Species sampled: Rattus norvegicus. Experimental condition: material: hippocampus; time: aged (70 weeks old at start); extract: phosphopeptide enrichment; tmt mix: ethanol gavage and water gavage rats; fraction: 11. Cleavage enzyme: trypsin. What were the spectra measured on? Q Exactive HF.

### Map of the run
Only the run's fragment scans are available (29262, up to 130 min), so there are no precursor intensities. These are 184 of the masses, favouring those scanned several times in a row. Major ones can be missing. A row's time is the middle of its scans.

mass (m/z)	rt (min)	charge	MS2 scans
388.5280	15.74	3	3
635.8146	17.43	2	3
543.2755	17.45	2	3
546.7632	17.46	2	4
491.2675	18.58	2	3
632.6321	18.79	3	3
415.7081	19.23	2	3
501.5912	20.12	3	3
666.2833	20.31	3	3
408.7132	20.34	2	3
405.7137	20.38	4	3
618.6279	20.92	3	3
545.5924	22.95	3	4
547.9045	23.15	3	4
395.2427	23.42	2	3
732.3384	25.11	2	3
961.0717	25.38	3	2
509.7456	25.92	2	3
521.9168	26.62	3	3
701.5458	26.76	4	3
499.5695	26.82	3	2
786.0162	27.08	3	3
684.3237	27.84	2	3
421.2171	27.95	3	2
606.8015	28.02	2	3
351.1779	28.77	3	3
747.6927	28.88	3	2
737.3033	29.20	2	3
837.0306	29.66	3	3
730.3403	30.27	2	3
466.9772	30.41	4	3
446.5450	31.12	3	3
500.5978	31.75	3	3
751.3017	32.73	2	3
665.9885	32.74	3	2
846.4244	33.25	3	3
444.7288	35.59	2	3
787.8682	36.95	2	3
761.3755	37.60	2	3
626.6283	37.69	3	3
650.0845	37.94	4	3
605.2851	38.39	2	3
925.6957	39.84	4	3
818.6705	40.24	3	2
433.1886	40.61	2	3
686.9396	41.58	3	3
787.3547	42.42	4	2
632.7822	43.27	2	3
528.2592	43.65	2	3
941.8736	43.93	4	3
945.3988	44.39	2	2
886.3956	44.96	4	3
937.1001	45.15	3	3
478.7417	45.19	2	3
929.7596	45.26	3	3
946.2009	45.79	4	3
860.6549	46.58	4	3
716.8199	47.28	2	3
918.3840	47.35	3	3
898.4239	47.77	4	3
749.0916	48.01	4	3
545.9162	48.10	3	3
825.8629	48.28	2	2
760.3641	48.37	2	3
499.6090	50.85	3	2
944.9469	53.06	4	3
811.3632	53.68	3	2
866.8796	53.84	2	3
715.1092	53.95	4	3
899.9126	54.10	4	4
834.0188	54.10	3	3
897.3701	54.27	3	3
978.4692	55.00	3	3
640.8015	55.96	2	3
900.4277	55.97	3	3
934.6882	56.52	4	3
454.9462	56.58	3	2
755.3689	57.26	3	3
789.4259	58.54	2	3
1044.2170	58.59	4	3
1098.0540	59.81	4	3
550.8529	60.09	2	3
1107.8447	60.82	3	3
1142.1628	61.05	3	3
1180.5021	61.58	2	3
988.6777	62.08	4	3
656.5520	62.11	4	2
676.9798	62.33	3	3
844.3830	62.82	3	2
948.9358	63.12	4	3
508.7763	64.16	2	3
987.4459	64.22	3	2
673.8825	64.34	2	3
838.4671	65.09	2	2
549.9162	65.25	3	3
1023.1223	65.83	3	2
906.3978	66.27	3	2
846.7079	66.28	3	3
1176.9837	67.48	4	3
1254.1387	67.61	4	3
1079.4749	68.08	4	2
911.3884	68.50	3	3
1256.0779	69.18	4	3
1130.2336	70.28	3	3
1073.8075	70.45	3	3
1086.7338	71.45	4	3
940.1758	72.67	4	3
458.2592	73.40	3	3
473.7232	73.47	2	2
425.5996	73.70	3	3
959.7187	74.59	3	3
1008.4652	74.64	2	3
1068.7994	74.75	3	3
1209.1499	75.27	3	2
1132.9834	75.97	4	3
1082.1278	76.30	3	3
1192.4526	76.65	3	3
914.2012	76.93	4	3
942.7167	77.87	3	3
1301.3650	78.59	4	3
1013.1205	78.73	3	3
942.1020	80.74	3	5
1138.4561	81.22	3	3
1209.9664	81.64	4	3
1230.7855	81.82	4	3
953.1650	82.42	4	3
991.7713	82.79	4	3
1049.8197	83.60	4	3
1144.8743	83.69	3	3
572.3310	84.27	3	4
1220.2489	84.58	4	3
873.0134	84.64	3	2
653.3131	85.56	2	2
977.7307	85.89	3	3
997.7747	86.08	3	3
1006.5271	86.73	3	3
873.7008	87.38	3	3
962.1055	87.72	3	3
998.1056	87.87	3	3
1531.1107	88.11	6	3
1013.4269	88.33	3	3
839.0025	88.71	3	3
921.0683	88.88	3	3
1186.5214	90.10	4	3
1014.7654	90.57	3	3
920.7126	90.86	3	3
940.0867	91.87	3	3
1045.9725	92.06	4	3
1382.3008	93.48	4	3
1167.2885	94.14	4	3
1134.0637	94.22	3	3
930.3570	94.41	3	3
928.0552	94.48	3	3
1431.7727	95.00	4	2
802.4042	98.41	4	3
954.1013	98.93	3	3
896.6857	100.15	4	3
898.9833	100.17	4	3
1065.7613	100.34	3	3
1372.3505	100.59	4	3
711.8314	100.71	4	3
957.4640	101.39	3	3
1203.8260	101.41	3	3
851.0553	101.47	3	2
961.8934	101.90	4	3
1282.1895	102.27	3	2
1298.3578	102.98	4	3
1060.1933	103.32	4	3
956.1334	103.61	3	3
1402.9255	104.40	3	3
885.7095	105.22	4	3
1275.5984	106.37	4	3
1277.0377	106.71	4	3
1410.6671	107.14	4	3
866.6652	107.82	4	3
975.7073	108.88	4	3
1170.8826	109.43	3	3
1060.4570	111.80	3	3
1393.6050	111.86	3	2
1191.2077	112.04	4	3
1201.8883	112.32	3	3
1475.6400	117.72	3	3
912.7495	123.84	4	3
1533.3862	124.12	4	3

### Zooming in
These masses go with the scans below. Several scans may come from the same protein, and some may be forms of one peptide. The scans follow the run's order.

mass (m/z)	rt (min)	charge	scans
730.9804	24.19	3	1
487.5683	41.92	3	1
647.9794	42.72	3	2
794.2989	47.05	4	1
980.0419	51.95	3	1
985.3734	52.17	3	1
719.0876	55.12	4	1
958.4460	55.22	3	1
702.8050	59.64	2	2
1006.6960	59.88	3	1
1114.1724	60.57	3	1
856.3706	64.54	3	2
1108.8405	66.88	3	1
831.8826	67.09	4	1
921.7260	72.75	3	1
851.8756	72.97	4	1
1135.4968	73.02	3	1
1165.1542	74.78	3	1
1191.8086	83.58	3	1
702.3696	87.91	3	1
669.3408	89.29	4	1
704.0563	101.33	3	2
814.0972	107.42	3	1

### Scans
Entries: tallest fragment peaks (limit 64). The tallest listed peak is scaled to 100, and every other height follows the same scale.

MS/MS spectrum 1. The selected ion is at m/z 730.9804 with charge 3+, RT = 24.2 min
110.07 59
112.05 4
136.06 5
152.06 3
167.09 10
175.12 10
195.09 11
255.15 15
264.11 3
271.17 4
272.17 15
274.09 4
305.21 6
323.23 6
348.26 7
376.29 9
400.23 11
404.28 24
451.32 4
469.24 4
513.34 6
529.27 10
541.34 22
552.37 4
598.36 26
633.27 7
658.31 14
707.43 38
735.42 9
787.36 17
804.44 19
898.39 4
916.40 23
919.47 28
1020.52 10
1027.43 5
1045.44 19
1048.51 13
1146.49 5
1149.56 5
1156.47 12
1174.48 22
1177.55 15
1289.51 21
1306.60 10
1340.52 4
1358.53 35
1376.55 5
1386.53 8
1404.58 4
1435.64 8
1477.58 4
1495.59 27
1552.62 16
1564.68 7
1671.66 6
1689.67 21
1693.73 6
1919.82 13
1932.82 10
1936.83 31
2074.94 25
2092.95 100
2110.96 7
Suggested sequence: [TMTpro]-VHGHS[Phospho]DEEEEEEQPR
Reliability: confident
Protein: DDB1- and CUL4-associated factor 8 (Dcaf8, Q5U2M6)
Assigned peaks: 110.07: H immonium | 167.09: internal HG-CO | 175.12: y1 | 195.09: internal HG | 255.15: y2-NH3 | 271.17: b2++ | 272.17: y2 | 305.21: whole tag | 376.29: a1 | 400.23: y3 | 404.28: b1 | 513.34: a2 | 529.27: y4 | 541.34: b2 | 598.36: b3 | 658.31: y5 | 707.43: a4 | 735.42: b4 | 787.36: y6 | 804.44: b5-H3PO4 | 898.39: y7-H2O | 916.40: y7 | 919.47: b6-H3PO4 | 1027.43: y8-H2O | 1045.44: y8 | 1048.51: b7-H3PO4 | 1146.49: b7 | 1156.47: y9-H2O | 1174.48: y9 | 1177.55: b8-H3PO4 | 1289.51: y10 | 1306.60: b9-H3PO4 | 1358.53: y11-H3PO4 | 1404.58: b9 | 1435.64: b10-H3PO4 | 1495.59: y12-H3PO4 | 1552.62: y13-H3PO4 | 1564.68: b11-H3PO4 | 1689.67: y14-H3PO4 | 1693.73: b12-H3PO4

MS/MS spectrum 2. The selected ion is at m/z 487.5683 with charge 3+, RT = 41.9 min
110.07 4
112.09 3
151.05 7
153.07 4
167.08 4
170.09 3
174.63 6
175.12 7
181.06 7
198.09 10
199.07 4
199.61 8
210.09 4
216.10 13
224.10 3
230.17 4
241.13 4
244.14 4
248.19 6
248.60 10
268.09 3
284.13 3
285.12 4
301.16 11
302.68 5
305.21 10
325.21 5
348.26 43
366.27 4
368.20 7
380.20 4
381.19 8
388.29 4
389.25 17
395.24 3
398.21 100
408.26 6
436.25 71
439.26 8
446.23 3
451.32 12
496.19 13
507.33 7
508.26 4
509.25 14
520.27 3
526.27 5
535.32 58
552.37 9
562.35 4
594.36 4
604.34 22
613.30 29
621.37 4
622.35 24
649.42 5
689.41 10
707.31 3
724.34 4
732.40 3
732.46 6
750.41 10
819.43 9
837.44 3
Suggested sequence: [TMTpro]-MVSQSQPGS[Phospho]R
Reliability: confident
Protein: CLIP-associating protein 2 (Clasp2, Q99JD4)
Assigned peaks: 112.09: R-NH3 immonium | 175.12: y1 | 198.09: internal SQ-H2O | 199.61: y4-H3PO4++ | 216.10: internal SQ | 244.14: y2-H3PO4 | 248.60: y4++ | 301.16: y3-H3PO4 | 305.21: whole tag | 398.21: y4-H3PO4 | 408.26: a1 | 436.25: b1 | 496.19: y4 | 507.33: a2 | 526.27: y5-H3PO4 | 535.32: b2 | 594.36: a3 | 604.34: b3-H2O | 613.30: y6-H3PO4 | 622.35: b3 | 732.40: b4-H2O | 750.41: b4 | 819.43: b5-H2O | 837.44: b5

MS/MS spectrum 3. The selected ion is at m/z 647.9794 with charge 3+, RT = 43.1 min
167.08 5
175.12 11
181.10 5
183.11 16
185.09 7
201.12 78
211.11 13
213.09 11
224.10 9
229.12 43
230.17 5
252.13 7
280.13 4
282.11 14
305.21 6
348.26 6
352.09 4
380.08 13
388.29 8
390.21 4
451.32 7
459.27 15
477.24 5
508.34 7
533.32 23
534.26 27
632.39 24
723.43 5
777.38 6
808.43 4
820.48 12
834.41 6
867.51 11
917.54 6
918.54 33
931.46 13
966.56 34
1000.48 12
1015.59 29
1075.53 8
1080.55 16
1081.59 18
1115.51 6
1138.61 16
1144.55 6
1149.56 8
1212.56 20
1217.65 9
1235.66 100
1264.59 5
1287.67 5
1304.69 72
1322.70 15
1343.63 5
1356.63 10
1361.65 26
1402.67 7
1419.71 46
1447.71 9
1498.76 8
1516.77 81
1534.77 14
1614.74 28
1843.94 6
Suggested sequence: [TMTpro]-LT[Phospho]NPLEPDNSSSQR
Reliability: unlikely
Also possible: [TMTpro]-LTNPLEPDNS[Phospho]SSQR (unlikely)
The peaks do not settle the modification site.
Protein: Synaptonemal complex protein 2 (Sycp2, O70608), if the peptide is right
Assigned peaks, taking the likeliest candidate: 175.12: y1 | 305.21: whole tag | 390.21: y3 | 477.24: y4 | 1115.51: y10-NH3 | 1149.56: b7 | 1212.56: y11-NH3 | 1264.59: b8 | 1343.63: y12 | 1361.65: b9-NH3

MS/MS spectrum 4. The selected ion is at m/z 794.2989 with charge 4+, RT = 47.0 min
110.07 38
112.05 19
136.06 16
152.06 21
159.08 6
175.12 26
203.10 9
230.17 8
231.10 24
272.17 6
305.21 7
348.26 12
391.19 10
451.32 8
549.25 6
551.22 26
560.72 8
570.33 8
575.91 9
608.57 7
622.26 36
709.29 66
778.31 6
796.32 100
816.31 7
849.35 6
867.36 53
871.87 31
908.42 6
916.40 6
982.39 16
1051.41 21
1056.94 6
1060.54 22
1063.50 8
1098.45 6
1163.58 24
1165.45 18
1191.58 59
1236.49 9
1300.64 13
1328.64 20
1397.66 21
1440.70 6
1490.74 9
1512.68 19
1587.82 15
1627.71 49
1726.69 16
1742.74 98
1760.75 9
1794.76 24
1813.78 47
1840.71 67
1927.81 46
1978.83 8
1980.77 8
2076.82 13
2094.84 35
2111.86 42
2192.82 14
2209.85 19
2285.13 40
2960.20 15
Suggested sequence: [TMTpro]-RYESYGMHS[Phospho]DDDANS[Phospho]DASSAC[Carbamidomethyl]SER
Reliability: confident
Protein: CLIP-associating protein 2 (Clasp2, Q99JD4)
Assigned peaks: 110.07: H immonium | 159.08: internal AS | 175.12: y1 | 305.21: whole tag | 391.19: y3 | 551.22: y4 | 622.26: y5 | 709.29: y6 | 778.31: y7-H2O | 796.32: y7 | 849.35: y8-H2O | 867.36: y8 | 871.87: b12-H3PO4++ | 982.39: y9 | 1051.41: y10-H3PO4 | 1060.54: b6 | 1163.58: a7 | 1165.45: y11-H3PO4 | 1191.58: b7 | 1236.49: y12-H3PO4 | 1300.64: a8 | 1328.64: b8 | 1397.66: b9-H3PO4 | 1512.68: b10-H3PO4 | 1627.71: b11-H3PO4 | 1742.74: b12-H3PO4 | 1813.78: b13-H3PO4 | 1840.71: b12 | 1927.81: b14-H3PO4 | 2209.85: b16-H3PO4

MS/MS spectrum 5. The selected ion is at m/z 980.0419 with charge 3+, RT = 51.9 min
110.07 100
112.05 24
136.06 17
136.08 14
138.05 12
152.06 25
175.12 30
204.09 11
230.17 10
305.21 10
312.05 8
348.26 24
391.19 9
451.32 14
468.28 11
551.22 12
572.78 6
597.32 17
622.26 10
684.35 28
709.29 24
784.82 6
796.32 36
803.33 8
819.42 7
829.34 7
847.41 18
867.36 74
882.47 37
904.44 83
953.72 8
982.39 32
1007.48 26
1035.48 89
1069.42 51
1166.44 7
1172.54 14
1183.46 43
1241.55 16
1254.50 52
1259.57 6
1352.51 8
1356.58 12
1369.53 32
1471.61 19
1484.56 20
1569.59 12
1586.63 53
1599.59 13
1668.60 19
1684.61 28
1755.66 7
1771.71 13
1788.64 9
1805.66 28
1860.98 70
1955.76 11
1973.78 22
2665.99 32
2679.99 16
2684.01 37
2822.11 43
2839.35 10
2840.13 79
Relative to scan 4, this peptide measures about 236.06 Da lighter. The peaks in common include scan 4's y1, y3, y4, y5, y6, y7, y8 and y9.
Suggested sequence: [TMTpro]-YESYGMHS[Phospho]DDDANSDASSAC[Carbamidomethyl]SER
Reliability: confident
Protein: CLIP-associating protein 2 (Clasp2, Q99JD4)
Assigned peaks: 110.07: H immonium | 136.08: Y immonium | 175.12: y1 | 305.21: whole tag | 391.19: y3 | 468.28: b1 | 551.22: y4 | 597.32: b2 | 622.26: y5 | 684.35: b3 | 709.29: y6 | 796.32: y7 | 819.42: a4 | 829.34: b12-H3PO4++ | 847.41: b4 | 867.36: y8 | 904.44: b5 | 982.39: y9 | 1007.48: a6 | 1035.48: b6 | 1069.42: y10 | 1166.44: y11-NH3 | 1172.54: b7 | 1183.46: y11 | 1241.55: b8-H3PO4 | 1254.50: y12 | 1356.58: b9-H3PO4 | 1369.53: y13 | 1471.61: b10-H3PO4 | 1484.56: y14 | 1569.59: b10 | 1586.63: b11-H3PO4 | 1599.59: y15 | 1668.60: y16-H3PO4 | 1684.61: b11 | 1755.66: b12 | 1771.71: b13-H3PO4 | 1805.66: y17-H3PO4 | 1973.78: b15-H3PO4

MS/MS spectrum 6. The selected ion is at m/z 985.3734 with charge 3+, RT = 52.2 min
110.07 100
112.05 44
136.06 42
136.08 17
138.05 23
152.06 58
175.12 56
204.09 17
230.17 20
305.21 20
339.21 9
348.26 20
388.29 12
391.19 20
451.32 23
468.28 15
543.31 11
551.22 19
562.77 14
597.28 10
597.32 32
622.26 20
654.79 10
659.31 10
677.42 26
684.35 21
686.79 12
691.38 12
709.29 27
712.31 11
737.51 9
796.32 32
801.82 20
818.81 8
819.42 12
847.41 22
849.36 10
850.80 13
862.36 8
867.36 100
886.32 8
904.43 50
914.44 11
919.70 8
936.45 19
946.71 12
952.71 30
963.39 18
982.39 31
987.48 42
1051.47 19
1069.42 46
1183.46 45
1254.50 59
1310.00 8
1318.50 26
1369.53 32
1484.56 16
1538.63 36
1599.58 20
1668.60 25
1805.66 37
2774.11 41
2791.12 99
Relative to scan 5, this peptide measures about 15.99 Da heavier. The peaks in common include that scan's y8, y9, y10, y11, y12, y13, y14 and y15. Shifted by that mass: that scan's b6 to 1051.47.
Suggested sequence: [TMTpro]-YESYGM[Oxidation]HS[Phospho]DDDANSDASSAC[Carbamidomethyl]SER
Reliability: confident
Protein: CLIP-associating protein 2 (Clasp2, Q99JD4)
Assigned peaks: 110.07: H immonium | 136.08: Y immonium | 175.12: y1 | 305.21: whole tag | 391.19: y3 | 468.28: b1 | 551.22: y4 | 597.32: b2 | 622.26: y5 | 684.35: b3 | 686.79: b9-H3PO4++ | 709.29: y6 | 796.32: y7 | 801.82: b11-H3PO4++ | 819.42: a4 | 847.41: b4 | 849.36: y8-H2O | 850.80: b11++ | 867.36: y8 | 886.32: b12++ | 904.43: b5 | 952.71: parent-H3PO4+++ | 982.39: y9 | 987.48: b6-CH4SO | 1051.47: b6 | 1069.42: y10 | 1183.46: y11 | 1254.50: y12 | 1369.53: y13 | 1484.56: y14 | 1599.58: y15 | 1668.60: y16-H3PO4 | 1805.66: y17-H3PO4

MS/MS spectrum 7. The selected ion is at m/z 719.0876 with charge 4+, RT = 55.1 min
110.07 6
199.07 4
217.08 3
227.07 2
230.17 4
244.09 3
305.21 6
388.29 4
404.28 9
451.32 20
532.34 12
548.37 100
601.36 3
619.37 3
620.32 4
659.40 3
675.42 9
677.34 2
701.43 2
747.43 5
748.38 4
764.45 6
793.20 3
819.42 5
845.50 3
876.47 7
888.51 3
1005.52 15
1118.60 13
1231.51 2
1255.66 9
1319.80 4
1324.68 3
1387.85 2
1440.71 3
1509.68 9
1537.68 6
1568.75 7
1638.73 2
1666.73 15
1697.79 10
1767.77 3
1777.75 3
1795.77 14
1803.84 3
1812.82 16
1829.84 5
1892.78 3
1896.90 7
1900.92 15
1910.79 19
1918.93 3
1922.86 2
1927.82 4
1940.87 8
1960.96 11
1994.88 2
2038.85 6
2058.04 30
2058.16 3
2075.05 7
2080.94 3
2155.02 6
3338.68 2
Suggested sequence: [TMTpro]-VQSQEEIHS[Phospho]DEEDQASEPK[TMTpro]
Reliability: confident
Protein: Zinc finger CCCH domain-containing protein 18 (Zc3h18, Q6TQE1)
Assigned peaks: 110.07: H immonium | 199.07: internal SE-H2O | 217.08: internal SE | 244.09: internal DQ | 305.21: whole tag | 404.28: b1 | 451.32: y1 | 532.34: b2 | 548.37: y2 | 601.36: b3-H2O | 619.37: b3 | 659.40: y3-H2O | 747.43: b4 | 764.45: y4 | 876.47: b5 | 1005.52: b6 | 1118.60: b7 | 1255.66: b8 | 1324.68: b9-H3PO4 | 1509.68: a10 | 1537.68: b10 | 1568.75: b11-H3PO4 | 1638.73: a11 | 1666.73: b11 | 1697.79: b12-H3PO4 | 1767.77: a12 | 1777.75: b12-H2O | 1795.77: b12 | 1812.82: b13-H3PO4 | 1892.78: b13-H2O | 1910.79: b13 | 1940.87: b14-H3PO4 | 2038.85: b14

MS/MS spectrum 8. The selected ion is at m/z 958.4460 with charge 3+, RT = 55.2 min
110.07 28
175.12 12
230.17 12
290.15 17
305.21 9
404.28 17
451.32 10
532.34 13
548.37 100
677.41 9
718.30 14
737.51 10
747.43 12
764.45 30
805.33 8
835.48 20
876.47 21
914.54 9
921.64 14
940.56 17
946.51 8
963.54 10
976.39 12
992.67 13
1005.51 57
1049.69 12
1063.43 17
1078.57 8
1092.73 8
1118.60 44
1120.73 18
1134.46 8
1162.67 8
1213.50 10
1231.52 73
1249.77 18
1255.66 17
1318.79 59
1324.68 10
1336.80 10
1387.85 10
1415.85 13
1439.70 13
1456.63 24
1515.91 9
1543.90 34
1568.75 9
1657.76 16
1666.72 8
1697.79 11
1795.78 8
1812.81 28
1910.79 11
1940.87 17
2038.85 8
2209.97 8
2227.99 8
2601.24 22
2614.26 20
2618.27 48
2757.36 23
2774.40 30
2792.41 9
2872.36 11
Same neutral mass as scan 7, at another charge and at about the same time. The peaks in common include that scan's b8, b11, b12, b13, b14, y1, y2 and y4.
Suggested sequence: [TMTpro]-VQSQEEIHS[Phospho]DEEDQASEPK[TMTpro]
Reliability: confident
Protein: Zinc finger CCCH domain-containing protein 18 (Zc3h18, Q6TQE1)
Assigned peaks: 110.07: H immonium | 305.21: whole tag | 404.28: b1 | 451.32: y1 | 532.34: b2 | 548.37: y2 | 677.41: y3 | 747.43: b4 | 764.45: y4 | 835.48: y5 | 876.47: b5 | 946.51: y6-NH3 | 963.54: y6 | 1005.51: b6 | 1078.57: y7 | 1118.60: b7 | 1255.66: b8 | 1324.68: b9-H3PO4 | 1439.70: b10-H3PO4 | 1568.75: b11-H3PO4 | 1657.76: y12-H3PO4 | 1666.72: b11 | 1697.79: b12-H3PO4 | 1795.78: b12 | 1812.81: b13-H3PO4 | 1910.79: b13 | 1940.87: b14-H3PO4 | 2038.85: b14 | 2227.99: b17-H3PO4

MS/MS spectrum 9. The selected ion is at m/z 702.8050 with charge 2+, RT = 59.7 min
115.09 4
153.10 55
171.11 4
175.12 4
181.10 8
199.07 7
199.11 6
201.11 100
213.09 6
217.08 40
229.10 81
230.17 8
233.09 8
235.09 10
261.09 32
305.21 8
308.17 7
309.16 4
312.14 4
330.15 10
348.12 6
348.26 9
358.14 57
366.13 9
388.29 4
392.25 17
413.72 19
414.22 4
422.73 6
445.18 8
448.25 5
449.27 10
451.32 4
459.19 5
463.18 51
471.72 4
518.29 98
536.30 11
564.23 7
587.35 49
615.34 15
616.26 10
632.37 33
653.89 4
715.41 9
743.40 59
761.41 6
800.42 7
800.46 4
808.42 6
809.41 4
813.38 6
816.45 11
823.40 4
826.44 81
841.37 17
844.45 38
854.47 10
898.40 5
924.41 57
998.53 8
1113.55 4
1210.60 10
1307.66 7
Suggested sequence: [TMTpro]-SGS[Phospho]PQTPMES
Reliability: confident
Protein: Periodic tryptophan protein 1 homolog (Pwp1, A0A8I6ACA5)
Assigned peaks: 217.08: y2-H2O | 235.09: y2 | 305.21: whole tag | 312.14: internal TPM-H2O | 330.15: internal TPM | 348.12: y3-H2O | 358.14: internal PME | 366.13: y3 | 392.25: b1 | 445.18: y4-H2O | 449.27: b2 | 459.19: internal TPME | 463.18: y4 | 518.29: b3-H3PO4 | 564.23: y5 | 615.34: b4-H3PO4 | 616.26: b3 | 743.40: b5-H3PO4 | 813.38: a5 | 841.37: b5 | 844.45: b6-H3PO4 | 924.41: b6-H2O

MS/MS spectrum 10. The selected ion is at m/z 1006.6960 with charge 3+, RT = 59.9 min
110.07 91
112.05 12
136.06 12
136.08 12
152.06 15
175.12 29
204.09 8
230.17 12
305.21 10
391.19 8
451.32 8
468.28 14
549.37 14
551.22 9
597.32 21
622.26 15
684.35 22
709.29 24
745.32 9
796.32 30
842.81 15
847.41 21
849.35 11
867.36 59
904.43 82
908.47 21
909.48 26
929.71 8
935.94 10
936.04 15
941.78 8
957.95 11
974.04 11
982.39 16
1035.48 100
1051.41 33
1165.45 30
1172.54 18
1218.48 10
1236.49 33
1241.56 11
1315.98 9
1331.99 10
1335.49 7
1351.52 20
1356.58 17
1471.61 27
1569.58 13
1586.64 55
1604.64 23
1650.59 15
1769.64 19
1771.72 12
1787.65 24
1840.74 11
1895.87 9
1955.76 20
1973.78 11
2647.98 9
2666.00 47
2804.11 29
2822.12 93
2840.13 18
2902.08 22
Relative to scan 5, this peptide measures about 79.96 Da heavier. Shared peaks include scan 5's y1, y3, y4, y5, y6, y7, y8 and y9.
Suggested sequence: [TMTpro]-YESYGMHS[Phospho]DDDANS[Phospho]DASSAC[Carbamidomethyl]SER
Reliability: confident
Protein: CLIP-associating protein 2 (Clasp2, Q99JD4)
Assigned peaks: 110.07: H immonium | 136.08: Y immonium | 175.12: y1 | 305.21: whole tag | 391.19: y3 | 468.28: b1 | 551.22: y4 | 597.32: b2 | 622.26: y5 | 684.35: b3 | 709.29: y6 | 796.32: y7 | 842.81: b11++ | 847.41: b4 | 849.35: y8-H2O | 867.36: y8 | 904.43: b5 | 974.04: parent-H3PO4+++ | 982.39: y9 | 1035.48: b6 | 1051.41: y10-H3PO4 | 1165.45: y11-H3PO4 | 1172.54: b7 | 1236.49: y12-H3PO4 | 1241.56: b8-H3PO4 | 1351.52: y13-H3PO4 | 1356.58: b9-H3PO4 | 1471.61: b10-H3PO4 | 1569.58: b10 | 1586.64: b11-H3PO4 | 1771.72: b13-H3PO4

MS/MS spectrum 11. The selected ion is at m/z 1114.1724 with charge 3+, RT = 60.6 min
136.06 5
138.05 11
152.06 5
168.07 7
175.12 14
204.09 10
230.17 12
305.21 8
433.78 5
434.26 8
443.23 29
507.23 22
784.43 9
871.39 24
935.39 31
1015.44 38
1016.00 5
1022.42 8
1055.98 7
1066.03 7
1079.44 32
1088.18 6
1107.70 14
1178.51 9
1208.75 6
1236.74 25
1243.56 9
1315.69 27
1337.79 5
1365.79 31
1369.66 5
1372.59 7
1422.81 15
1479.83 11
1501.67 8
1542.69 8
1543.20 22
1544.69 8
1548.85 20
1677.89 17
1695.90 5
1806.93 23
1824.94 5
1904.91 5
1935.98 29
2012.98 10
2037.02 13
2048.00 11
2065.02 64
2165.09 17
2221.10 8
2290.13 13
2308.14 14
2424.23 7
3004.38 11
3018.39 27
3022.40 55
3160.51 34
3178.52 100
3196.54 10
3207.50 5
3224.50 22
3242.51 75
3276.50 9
Suggested sequence: [TMTpro]-EK[TMTpro]LQEEGGS[Phospho]EEEEVGSPSEDGM[Oxidation]QR
Reliability: confident
Protein: Periodic tryptophan protein 1 homolog (Pwp1, A0A8I6ACA5)
Assigned peaks: 175.12: y1 | 305.21: whole tag | 433.78: b2++ | 434.26: b1 | 443.23: y4-CH4SO | 507.23: y4 | 871.39: y8-CH4SO | 935.39: y8 | 1015.44: y10-CH4SO | 1022.42: y9 | 1079.44: y10 | 1107.70: b4 | 1178.51: y11 | 1208.75: a5 | 1236.74: b5 | 1243.56: y12-CH4SO | 1337.79: a6 | 1365.79: b6 | 1372.59: y13-CH4SO | 1422.81: b7 | 1479.83: b8 | 1548.85: b9-H3PO4 | 1677.89: b10-H3PO4 | 1806.93: b11-H3PO4 | 1904.91: b11 | 1935.98: b12-H3PO4 | 2065.02: b13-H3PO4 | 2221.10: b15-H3PO4 | 2308.14: b16-H3PO4

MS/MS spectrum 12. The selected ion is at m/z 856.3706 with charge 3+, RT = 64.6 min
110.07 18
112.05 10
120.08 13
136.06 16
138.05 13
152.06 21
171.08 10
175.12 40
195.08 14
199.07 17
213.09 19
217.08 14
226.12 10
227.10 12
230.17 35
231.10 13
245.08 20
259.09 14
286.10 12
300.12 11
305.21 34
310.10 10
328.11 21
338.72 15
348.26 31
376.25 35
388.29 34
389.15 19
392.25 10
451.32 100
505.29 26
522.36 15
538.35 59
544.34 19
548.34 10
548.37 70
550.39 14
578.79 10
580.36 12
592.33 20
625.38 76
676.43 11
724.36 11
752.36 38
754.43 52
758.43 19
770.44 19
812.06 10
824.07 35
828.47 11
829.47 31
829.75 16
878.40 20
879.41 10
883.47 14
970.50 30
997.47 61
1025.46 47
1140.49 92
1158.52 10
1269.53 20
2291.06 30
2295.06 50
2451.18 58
Suggested sequence: [TMTpro]-AESC[Carbamidomethyl]GS[Phospho]FDETESEESSK[TMTpro]
Reliability: confident
Protein: Sorting nexin-24 (Snx24, Q5U2S5)
Assigned peaks: 120.08: F immonium | 199.07: internal ES-H2O | 213.09: internal ET-H2O | 217.08: internal ES | 231.10: internal ET | 245.08: internal DE | 259.09: internal EE | 305.21: whole tag | 348.26: a1 | 376.25: b1 | 451.32: y1 | 505.29: b2 | 538.35: y2 | 592.33: b3 | 625.38: y3 | 724.36: a4 | 752.36: b4 | 754.43: y4 | 878.40: b6-H3PO4 | 883.47: y5 | 970.50: y6 | 1025.46: b7-H3PO4 | 1140.49: b8-H3PO4 | 1269.53: b9-H3PO4

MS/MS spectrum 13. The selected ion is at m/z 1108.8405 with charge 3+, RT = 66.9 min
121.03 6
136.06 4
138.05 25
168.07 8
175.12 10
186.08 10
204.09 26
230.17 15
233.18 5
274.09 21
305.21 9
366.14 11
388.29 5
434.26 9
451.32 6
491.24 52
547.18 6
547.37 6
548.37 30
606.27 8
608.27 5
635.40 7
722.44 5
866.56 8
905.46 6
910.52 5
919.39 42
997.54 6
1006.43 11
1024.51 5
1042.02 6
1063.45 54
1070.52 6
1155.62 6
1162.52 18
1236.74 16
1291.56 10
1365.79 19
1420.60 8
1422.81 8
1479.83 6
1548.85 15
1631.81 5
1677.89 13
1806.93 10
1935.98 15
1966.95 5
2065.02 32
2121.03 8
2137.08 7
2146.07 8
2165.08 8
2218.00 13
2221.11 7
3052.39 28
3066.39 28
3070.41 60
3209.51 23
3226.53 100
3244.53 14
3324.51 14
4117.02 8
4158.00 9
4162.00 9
Compared with scan 11, the neutral mass is about 16.00 Da lighter. The peaks in common include that scan's b1, b5, b6, b7, b8 and y1. Moved by the same mass: scan 11's y4 to 491.24, y8 to 919.39, y9 to 1006.43, y10 to 1063.45, y11 to 1162.52.
Suggested sequence: [TMTpro]-EK[TMTpro]LQEEGGS[Phospho]EEEEVGSPSEDGMQR
Reliability: confident
Protein: Periodic tryptophan protein 1 homolog (Pwp1, A0A8I6ACA5)
Assigned peaks: 175.12: y1 | 305.21: whole tag | 434.26: b1 | 491.24: y4 | 606.27: y5 | 866.56: b2 | 919.39: y8 | 1006.43: y9 | 1063.45: y10 | 1162.52: y11 | 1236.74: b5 | 1291.56: y12 | 1365.79: b6 | 1420.60: y13 | 1422.81: b7 | 1479.83: b8 | 1548.85: b9-H3PO4 | 1677.89: b10-H3PO4 | 1806.93: b11-H3PO4 | 1935.98: b12-H3PO4 | 2065.02: b13-H3PO4 | 2221.11: b15-H3PO4 | 3052.39: b23-H3PO4 | 3324.51: parent

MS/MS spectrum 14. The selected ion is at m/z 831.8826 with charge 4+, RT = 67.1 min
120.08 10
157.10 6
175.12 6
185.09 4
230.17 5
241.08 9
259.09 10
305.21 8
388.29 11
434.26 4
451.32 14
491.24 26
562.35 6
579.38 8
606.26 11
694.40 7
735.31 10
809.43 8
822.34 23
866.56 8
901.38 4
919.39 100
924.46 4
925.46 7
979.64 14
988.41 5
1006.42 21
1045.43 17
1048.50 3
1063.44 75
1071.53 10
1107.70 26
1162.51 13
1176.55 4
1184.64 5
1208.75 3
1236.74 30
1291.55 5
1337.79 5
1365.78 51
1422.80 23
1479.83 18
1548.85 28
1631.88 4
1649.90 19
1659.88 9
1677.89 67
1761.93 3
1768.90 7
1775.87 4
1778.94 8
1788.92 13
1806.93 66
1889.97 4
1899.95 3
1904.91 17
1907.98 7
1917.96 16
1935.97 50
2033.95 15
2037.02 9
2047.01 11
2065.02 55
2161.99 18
Same neutral mass as scan 13, at another charge and at about the same time. The peaks in common include scan 13's y1, y4, y5, y8, y9, y10, y11 and y12.
Suggested sequence: [TMTpro]-EK[TMTpro]LQEEGGS[Phospho]EEEEVGSPSEDGMQR
Reliability: confident
Protein: Periodic tryptophan protein 1 homolog (Pwp1, A0A8I6ACA5)
Assigned peaks: 157.10: internal VG | 175.12: y1 | 185.09: internal SP | 241.08: internal EE-H2O | 259.09: internal EE | 305.21: whole tag | 434.26: b1 | 491.24: y4 | 606.26: y5 | 735.31: y6 | 822.34: y7 | 866.56: b2 | 901.38: y8-H2O | 919.39: y8 | 979.64: b3 | 988.41: y9-H2O | 1006.42: y9 | 1045.43: y10-H2O | 1063.44: y10 | 1107.70: b4 | 1162.51: y11 | 1208.75: a5 | 1236.74: b5 | 1291.55: y12 | 1337.79: a6 | 1365.78: b6 | 1422.80: b7 | 1479.83: b8 | 1548.85: b9-H3PO4 | 1677.89: b10-H3PO4 | 1775.87: b10 | 1806.93: b11-H3PO4 | 1904.91: b11 | 1935.97: b12-H3PO4 | 2033.95: b12 | 2065.02: b13-H3PO4

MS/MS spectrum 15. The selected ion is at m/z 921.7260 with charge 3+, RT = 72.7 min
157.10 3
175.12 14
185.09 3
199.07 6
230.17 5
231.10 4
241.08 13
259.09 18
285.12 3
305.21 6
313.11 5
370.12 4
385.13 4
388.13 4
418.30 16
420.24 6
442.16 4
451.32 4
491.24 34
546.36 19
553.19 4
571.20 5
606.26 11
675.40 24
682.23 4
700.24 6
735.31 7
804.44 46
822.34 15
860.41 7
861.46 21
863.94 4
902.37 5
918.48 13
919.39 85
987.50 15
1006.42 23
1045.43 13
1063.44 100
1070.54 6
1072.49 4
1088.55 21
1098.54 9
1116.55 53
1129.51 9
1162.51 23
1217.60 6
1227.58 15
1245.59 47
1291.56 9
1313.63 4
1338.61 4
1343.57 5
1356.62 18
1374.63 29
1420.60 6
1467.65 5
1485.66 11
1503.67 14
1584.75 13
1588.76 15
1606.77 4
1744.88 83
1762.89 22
Against scan 13, the neutral mass is about 561.34 Da lighter. Recurring here: that scan's y4, y5, y8, y9, y10, y11, y12 and y13. Moved by the same mass: that scan's b5 to 675.40 (b3 here), b6 to 804.44 (b4 here), b7 to 861.46 (b5 here), b8 to 918.48 (b6 here).
Suggested sequence: [TMTpro]-LQEEGGS[Phospho]EEEEVGSPSEDGMQR
Reliability: confident
Protein: Periodic tryptophan protein 1 homolog (Pwp1, A0A8I6ACA5)
Assigned peaks: 157.10: internal VG | 175.12: y1 | 185.09: internal SP | 231.10: internal EE-CO | 241.08: internal EE-H2O | 259.09: internal EE | 305.21: whole tag | 370.12: internal EEE-H2O | 388.13: internal EEE | 418.30: b1 | 491.24: y4 | 546.36: b2 | 606.26: y5 | 675.40: b3 | 735.31: y6 | 804.44: b4 | 822.34: y7 | 861.46: b5 | 902.37: y8-NH3 | 918.48: b6 | 919.39: y8 | 987.50: b7-H3PO4 | 1006.42: y9 | 1045.43: y10-H2O | 1063.44: y10 | 1116.55: b8-H3PO4 | 1162.51: y11 | 1245.59: b9-H3PO4 | 1291.56: y12 | 1343.57: b9 | 1374.63: b10-H3PO4 | 1420.60: y13 | 1503.67: b11-H3PO4

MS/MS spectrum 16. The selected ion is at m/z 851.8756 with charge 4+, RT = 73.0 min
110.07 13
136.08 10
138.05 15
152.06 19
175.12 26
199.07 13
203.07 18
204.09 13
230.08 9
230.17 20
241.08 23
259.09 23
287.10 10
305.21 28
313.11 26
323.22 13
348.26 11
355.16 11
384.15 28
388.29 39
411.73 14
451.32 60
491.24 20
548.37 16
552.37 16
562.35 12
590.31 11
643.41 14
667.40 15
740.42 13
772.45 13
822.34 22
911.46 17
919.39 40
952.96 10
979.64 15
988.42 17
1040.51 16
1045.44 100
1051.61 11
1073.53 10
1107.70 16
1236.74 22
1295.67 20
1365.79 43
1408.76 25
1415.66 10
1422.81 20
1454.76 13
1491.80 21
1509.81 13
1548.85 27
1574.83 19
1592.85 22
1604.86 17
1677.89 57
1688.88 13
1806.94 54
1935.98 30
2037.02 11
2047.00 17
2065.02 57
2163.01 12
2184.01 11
Relative to scan 14, this peptide measures about 79.97 Da heavier. Shared peaks include scan 14's b4, b5, b6, b7, y1, y4, y7 and y8.
Suggested sequence: [TMTpro]-EK[TMTpro]LQEEGGS[Phospho]EEEEVGS[Phospho]PSEDGMQR
Reliability: confident
Protein: Periodic tryptophan protein 1 homolog (Pwp1, A0A8I6ACA5)
Assigned peaks: 175.12: y1 | 241.08: internal EE-H2O | 259.09: internal EE | 305.21: whole tag | 491.24: y4 | 740.42: b8++ | 822.34: y7 | 919.39: y8 | 952.96: b11++ | 979.64: b3 | 988.42: y9-H3PO4 | 1045.44: y10-H3PO4 | 1107.70: b4 | 1236.74: b5 | 1365.79: b6 | 1422.81: b7 | 1548.85: b9-H3PO4 | 1677.89: b10-H3PO4 | 1806.94: b11-H3PO4 | 1935.98: b12-H3PO4 | 2065.02: b13-H3PO4 | 2163.01: b13

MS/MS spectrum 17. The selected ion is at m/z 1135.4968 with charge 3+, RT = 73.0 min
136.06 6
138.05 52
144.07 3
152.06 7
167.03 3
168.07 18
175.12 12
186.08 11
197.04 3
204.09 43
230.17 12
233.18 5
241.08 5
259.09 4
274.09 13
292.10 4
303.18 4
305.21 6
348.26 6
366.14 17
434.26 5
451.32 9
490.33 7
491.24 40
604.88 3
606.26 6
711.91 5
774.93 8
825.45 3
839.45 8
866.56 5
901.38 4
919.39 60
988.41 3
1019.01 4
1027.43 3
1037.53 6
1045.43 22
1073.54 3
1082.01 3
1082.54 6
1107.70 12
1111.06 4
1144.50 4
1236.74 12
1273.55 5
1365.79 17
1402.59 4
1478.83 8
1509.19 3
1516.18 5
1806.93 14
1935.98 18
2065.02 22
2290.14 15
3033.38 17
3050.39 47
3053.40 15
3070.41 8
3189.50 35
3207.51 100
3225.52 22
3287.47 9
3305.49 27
Same neutral mass as scan 16, in a different charge state and at about the same time. The peaks in common include scan 16's b4, b5, b6, y1, y4 and y8.
Suggested sequence: [TMTpro]-EK[TMTpro]LQEEGGS[Phospho]EEEEVGS[Phospho]PSEDGMQR
Reliability: confident
Protein: Periodic tryptophan protein 1 homolog (Pwp1, A0A8I6ACA5)
Assigned peaks: 175.12: y1 | 303.18: y2 | 305.21: whole tag | 434.26: b1 | 490.33: b3++ | 491.24: y4 | 606.26: y5 | 711.91: b7++ | 774.93: b9-H3PO4++ | 839.45: b10-H3PO4++ | 866.56: b2 | 901.38: y8-H2O | 919.39: y8 | 988.41: y9-H3PO4 | 1045.43: y10-H3PO4 | 1082.01: b13++ | 1082.54: b14-H3PO4++ | 1107.70: b4 | 1111.06: b15-H3PO4++ | 1144.50: y11-H3PO4 | 1236.74: b5 | 1273.55: y12-H3PO4 | 1365.79: b6 | 1402.59: y13-H3PO4 | 1806.93: b11-H3PO4 | 1935.98: b12-H3PO4 | 2065.02: b13-H3PO4

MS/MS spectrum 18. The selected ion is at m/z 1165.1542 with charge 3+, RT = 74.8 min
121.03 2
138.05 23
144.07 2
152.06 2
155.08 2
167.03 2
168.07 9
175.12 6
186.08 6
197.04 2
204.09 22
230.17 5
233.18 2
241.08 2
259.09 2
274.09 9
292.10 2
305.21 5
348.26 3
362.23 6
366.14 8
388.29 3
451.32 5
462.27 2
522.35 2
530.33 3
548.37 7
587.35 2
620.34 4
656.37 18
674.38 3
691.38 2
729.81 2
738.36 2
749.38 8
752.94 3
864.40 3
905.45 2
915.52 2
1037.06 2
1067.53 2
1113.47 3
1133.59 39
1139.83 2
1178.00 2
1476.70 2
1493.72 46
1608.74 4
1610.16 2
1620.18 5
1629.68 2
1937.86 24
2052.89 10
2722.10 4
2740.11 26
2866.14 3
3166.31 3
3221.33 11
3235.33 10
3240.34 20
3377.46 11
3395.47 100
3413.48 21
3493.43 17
Suggested sequence: [TMTpro]-GPAGS[Phospho]PC[Carbamidomethyl]EEGDDAEEDGTSDLRDEASSVTR
Reliability: probable
Protein: Zinc finger CCCH domain-containing protein 18 (Zc3h18, Q6TQE1)
Assigned peaks: 175.12: y1 | 305.21: whole tag | 362.23: b1 | 462.27: y4 | 530.33: b3 | 587.35: b4 | 620.34: y6 | 656.37: b5-H3PO4 | 738.36: y14-H2O++ | 749.38: y7 | 864.40: y8 | 1133.59: y10 | 1476.70: y14-NH3 | 1493.72: y14 | 1608.74: y15 | 1937.86: y18 | 2052.89: y19 | 2722.10: y25-H2O | 2740.11: y25 | 2866.14: y27-H3PO4 | 3221.33: b29-H3PO4 | 3493.43: parent

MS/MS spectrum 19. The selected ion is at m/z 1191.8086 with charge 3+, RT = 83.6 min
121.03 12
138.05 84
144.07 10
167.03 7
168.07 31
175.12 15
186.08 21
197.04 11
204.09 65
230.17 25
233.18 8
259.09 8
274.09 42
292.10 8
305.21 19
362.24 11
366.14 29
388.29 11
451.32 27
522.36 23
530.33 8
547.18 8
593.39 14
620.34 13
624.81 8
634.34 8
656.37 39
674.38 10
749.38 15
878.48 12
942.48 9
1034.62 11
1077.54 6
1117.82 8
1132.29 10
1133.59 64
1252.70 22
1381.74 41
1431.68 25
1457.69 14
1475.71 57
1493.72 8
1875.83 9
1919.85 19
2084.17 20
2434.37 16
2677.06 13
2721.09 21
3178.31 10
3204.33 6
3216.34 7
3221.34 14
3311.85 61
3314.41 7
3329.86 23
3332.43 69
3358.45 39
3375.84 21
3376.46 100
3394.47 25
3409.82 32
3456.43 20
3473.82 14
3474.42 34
Against scan 18, the neutral mass is about 79.96 Da heavier. Shared peaks include that scan's b1, b3, y1, y6, y7 and y10.
Suggested sequence: [TMTpro]-GPAGS[Phospho]PC[Carbamidomethyl]EEGDDAEEDGTS[Phospho]DLRDEASSVTR
Reliability: likely
Also possible: [TMTpro]-GPAGS[Phospho]PC[Carbamidomethyl]EEGDDAEEDGT[Phospho]SDLRDEASSVTR (unlikely)
The peaks do not settle the modification site.
Protein: Zinc finger CCCH domain-containing protein 18 (Zc3h18, Q6TQE1)
Assigned peaks, taking the likeliest candidate: 175.12: y1 | 305.21: whole tag | 362.24: b1 | 530.33: b3 | 620.34: y6 | 624.81: y11++ | 656.37: b5-H3PO4 | 749.38: y7 | 1133.59: y10 | 1475.71: y14-H3PO4 | 1919.85: y18-H3PO4

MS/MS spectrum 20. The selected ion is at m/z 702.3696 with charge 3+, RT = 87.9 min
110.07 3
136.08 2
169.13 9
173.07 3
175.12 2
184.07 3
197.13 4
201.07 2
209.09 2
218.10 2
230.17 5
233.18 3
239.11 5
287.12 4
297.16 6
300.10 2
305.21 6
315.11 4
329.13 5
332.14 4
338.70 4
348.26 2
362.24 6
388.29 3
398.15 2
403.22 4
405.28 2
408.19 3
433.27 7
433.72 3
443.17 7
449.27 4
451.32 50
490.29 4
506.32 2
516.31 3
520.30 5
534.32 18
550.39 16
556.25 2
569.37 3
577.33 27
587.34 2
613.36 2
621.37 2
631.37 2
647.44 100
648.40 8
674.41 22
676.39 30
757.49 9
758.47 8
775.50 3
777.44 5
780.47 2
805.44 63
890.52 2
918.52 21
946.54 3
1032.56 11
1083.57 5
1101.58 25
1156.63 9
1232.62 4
Suggested sequence: [TMTpro]-GSAGVELNS[Phospho]MQPVK[TMTpro]
Reliability: confident
Protein: Solute carrier family 2, facilitated glucose transporter member 3 (Slc2a3, Q07647)
Assigned peaks: 169.13: internal PV-CO | 197.13: internal PV | 305.21: whole tag | 362.24: b1 | 449.27: b2 | 451.32: y1 | 520.30: b3 | 550.39: y2 | 577.33: b4 | 647.44: y3 | 648.40: a5 | 676.39: b5 | 757.49: y4-H2O | 758.47: y4-NH3 | 775.50: y4 | 777.44: a6 | 805.44: b6 | 890.52: a7 | 918.52: b7 | 1032.56: b8 | 1101.58: b9-H3PO4 | 1232.62: b10-H3PO4

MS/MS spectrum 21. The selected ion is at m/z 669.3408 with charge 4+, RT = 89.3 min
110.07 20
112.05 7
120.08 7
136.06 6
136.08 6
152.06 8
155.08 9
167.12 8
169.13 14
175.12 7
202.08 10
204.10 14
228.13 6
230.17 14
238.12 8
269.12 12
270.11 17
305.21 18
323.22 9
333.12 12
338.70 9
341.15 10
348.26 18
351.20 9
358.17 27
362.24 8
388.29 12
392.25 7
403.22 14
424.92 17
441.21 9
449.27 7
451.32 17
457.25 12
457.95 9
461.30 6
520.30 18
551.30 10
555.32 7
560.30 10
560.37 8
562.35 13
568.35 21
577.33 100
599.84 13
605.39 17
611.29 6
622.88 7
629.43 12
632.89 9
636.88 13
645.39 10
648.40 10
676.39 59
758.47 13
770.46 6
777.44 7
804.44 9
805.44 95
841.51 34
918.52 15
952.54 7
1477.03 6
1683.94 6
Compared with scan 20, this peptide measures about 569.25 Da heavier. The peaks in common include that scan's b1, b2, b3, b4, b5, b6 and b7.
Suggested sequence: [TMTpro]-GSAGVELNSMQPVK[TMTpro]ET[Phospho]PGNA
Reliability: probable
Protein: Solute carrier family 2, facilitated glucose transporter member 3 (Slc2a3, Q07647)
Assigned peaks: 204.10: y2 | 228.13: internal AGV | 269.12: internal PGN | 305.21: whole tag | 333.12: internal NSM | 341.15: y4-NH3 | 358.17: y4 | 362.24: b1 | 441.21: y5-H3PO4 | 449.27: b2 | 520.30: b3 | 577.33: b4 | 599.84: y9-H3PO4++ | 629.43: internal PVK[TMTpro] | 648.40: a5 | 676.39: b5 | 758.47: internal PVK[TMTpro]E | 777.44: a6 | 805.44: b6 | 918.52: b7

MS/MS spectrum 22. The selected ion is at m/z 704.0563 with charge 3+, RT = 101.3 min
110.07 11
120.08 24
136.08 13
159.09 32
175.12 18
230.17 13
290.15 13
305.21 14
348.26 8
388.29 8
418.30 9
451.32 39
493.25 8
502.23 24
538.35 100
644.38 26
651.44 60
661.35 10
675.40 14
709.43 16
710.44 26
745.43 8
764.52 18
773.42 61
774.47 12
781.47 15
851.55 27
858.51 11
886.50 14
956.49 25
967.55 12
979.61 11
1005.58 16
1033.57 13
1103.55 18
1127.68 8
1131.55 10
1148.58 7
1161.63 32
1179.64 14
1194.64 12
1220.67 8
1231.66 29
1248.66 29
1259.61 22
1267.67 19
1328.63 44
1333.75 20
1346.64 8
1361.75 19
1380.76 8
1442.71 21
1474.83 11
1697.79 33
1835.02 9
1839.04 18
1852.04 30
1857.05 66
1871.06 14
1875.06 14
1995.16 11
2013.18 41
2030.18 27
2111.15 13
Suggested sequence: [TMTpro]-RNS[Phospho]ELFQSLISK[TMTpro]
Reliability: confident
Protein: Potassium channel tetramerization domain containing 8 (Kctd8, A0ABK0LAW4)
Assigned peaks: 120.08: F immonium | 305.21: whole tag | 451.32: y1 | 538.35: y2 | 644.38: b3-H3PO4 | 651.44: y3 | 764.52: y4 | 773.42: b4-H3PO4 | 851.55: y5 | 886.50: b5-H3PO4 | 979.61: y6 | 1033.57: b6-H3PO4 | 1103.55: a6 | 1131.55: b6 | 1161.63: b7-H3PO4 | 1248.66: b8-H3PO4 | 1259.61: b7 | 1328.63: b8-H2O | 1346.64: b8 | 1361.75: b9-H3PO4 | 1474.83: b10-H3PO4

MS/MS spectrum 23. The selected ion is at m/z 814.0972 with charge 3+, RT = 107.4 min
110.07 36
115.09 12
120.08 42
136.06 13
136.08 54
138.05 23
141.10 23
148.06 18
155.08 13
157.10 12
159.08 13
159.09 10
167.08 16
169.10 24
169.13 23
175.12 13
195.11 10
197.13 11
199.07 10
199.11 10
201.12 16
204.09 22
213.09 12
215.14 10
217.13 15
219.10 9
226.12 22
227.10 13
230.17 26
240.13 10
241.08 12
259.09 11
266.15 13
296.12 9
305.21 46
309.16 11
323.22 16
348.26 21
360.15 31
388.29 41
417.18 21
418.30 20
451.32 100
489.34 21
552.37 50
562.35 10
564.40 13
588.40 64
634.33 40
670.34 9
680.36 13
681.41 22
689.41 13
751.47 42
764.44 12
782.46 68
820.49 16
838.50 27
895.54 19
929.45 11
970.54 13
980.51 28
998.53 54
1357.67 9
Suggested sequence: [TMTpro]-IAVYSC[Carbamidomethyl]PFDGMITETK[TMTpro]
Reliability: confident
Protein: T-complex protein 1 subunit theta (Cct8, D4ACB8)
Assigned peaks: 120.08: F immonium | 136.08: Y immonium | 197.13: internal IT-H2O | 215.14: internal IT | 305.21: whole tag | 360.15: internal PFD | 417.18: internal PFDG | 418.30: b1 | 451.32: y1 | 489.34: b2 | 552.37: y2 | 588.40: b3 | 681.41: y3 | 751.47: b4 | 764.44: y4-H2O | 782.46: y4 | 820.49: b5-H2O | 838.50: b5 | 895.54: y5 | 970.54: a6 | 980.51: b6-H2O | 998.53: b6 | 1357.67: b9

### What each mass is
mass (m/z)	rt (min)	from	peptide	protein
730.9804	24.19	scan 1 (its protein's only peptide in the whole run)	[TMTpro]-VHGHS[Phospho]DEEEEEEQPR	Dcaf8 (rests on one peptide)
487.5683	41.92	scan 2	[TMTpro]-MVSQSQPGS[Phospho]R	Clasp2
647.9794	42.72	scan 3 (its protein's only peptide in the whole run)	[TMTpro]-LT[Phospho]NPLEPDNSSSQR (only a guess)	Sycp2, if the peptide is right (rests on one peptide)
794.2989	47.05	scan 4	[TMTpro]-RYESYGMHS[Phospho]DDDANS[Phospho]DASSAC[Carbamidomethyl]SER	Clasp2
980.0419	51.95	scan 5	[TMTpro]-YESYGMHS[Phospho]DDDANSDASSAC[Carbamidomethyl]SER	Clasp2
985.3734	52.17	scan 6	[TMTpro]-YESYGM[Oxidation]HS[Phospho]DDDANSDASSAC[Carbamidomethyl]SER	Clasp2
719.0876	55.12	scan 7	[TMTpro]-VQSQEEIHS[Phospho]DEEDQASEPK[TMTpro]	Zc3h18
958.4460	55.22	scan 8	[TMTpro]-VQSQEEIHS[Phospho]DEEDQASEPK[TMTpro]	Zc3h18
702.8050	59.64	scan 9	[TMTpro]-SGS[Phospho]PQTPMES	Pwp1
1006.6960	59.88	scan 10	[TMTpro]-YESYGMHS[Phospho]DDDANS[Phospho]DASSAC[Carbamidomethyl]SER	Clasp2
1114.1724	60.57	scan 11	[TMTpro]-EK[TMTpro]LQEEGGS[Phospho]EEEEVGSPSEDGM[Oxidation]QR	Pwp1
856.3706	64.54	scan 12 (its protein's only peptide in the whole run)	[TMTpro]-AESC[Carbamidomethyl]GS[Phospho]FDETESEESSK[TMTpro]	Snx24 (rests on one peptide)
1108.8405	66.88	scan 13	[TMTpro]-EK[TMTpro]LQEEGGS[Phospho]EEEEVGSPSEDGMQR	Pwp1
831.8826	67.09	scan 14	[TMTpro]-EK[TMTpro]LQEEGGS[Phospho]EEEEVGSPSEDGMQR	Pwp1
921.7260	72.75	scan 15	[TMTpro]-LQEEGGS[Phospho]EEEEVGSPSEDGMQR	Pwp1
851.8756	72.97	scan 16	[TMTpro]-EK[TMTpro]LQEEGGS[Phospho]EEEEVGS[Phospho]PSEDGMQR	Pwp1
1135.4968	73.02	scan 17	[TMTpro]-EK[TMTpro]LQEEGGS[Phospho]EEEEVGS[Phospho]PSEDGMQR	Pwp1
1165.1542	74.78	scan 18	[TMTpro]-GPAGS[Phospho]PC[Carbamidomethyl]EEGDDAEEDGTSDLRDEASSVTR	Zc3h18
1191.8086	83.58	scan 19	[TMTpro]-GPAGS[Phospho]PC[Carbamidomethyl]EEGDDAEEDGTS[Phospho]DLRDEASSVTR (site uncertain)	Zc3h18
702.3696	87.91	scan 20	[TMTpro]-GSAGVELNS[Phospho]MQPVK[TMTpro]	Slc2a3
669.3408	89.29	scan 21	[TMTpro]-GSAGVELNSMQPVK[TMTpro]ET[Phospho]PGNA	Slc2a3
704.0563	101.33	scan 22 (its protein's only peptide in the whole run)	[TMTpro]-RNS[Phospho]ELFQSLISK[TMTpro]	Kctd8 (rests on one peptide)
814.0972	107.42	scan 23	[TMTpro]-IAVYSC[Carbamidomethyl]PFDGMITETK[TMTpro]	Cct8

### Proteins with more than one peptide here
- Scans 2, 4, 5, 6 and 10: 3 peptides of CLIP-associating protein 2 (Clasp2, Q99JD4). These scans cover residues 457-466 and 606-629 of its 1286 residues.
- Scans 7, 8, 18 and 19: 2 peptides of Zinc finger CCCH domain-containing protein 18 (Zc3h18, Q6TQE1). These scans cover residues 55-73 and 87-116 of its 947 residues.
- Scans 9, 11, 13, 14, 15, 16 and 17: 3 peptides of Periodic tryptophan protein 1 homolog (Pwp1, A0A8I6ACA5). These scans cover residues 41-64 and 481-490 of its 490 residues.
- Scans 20 and 21: 2 peptides of Solute carrier family 2, facilitated glucose transporter member 3 (Slc2a3, Q07647). These scans cover residues 474-493 of its 493 residues.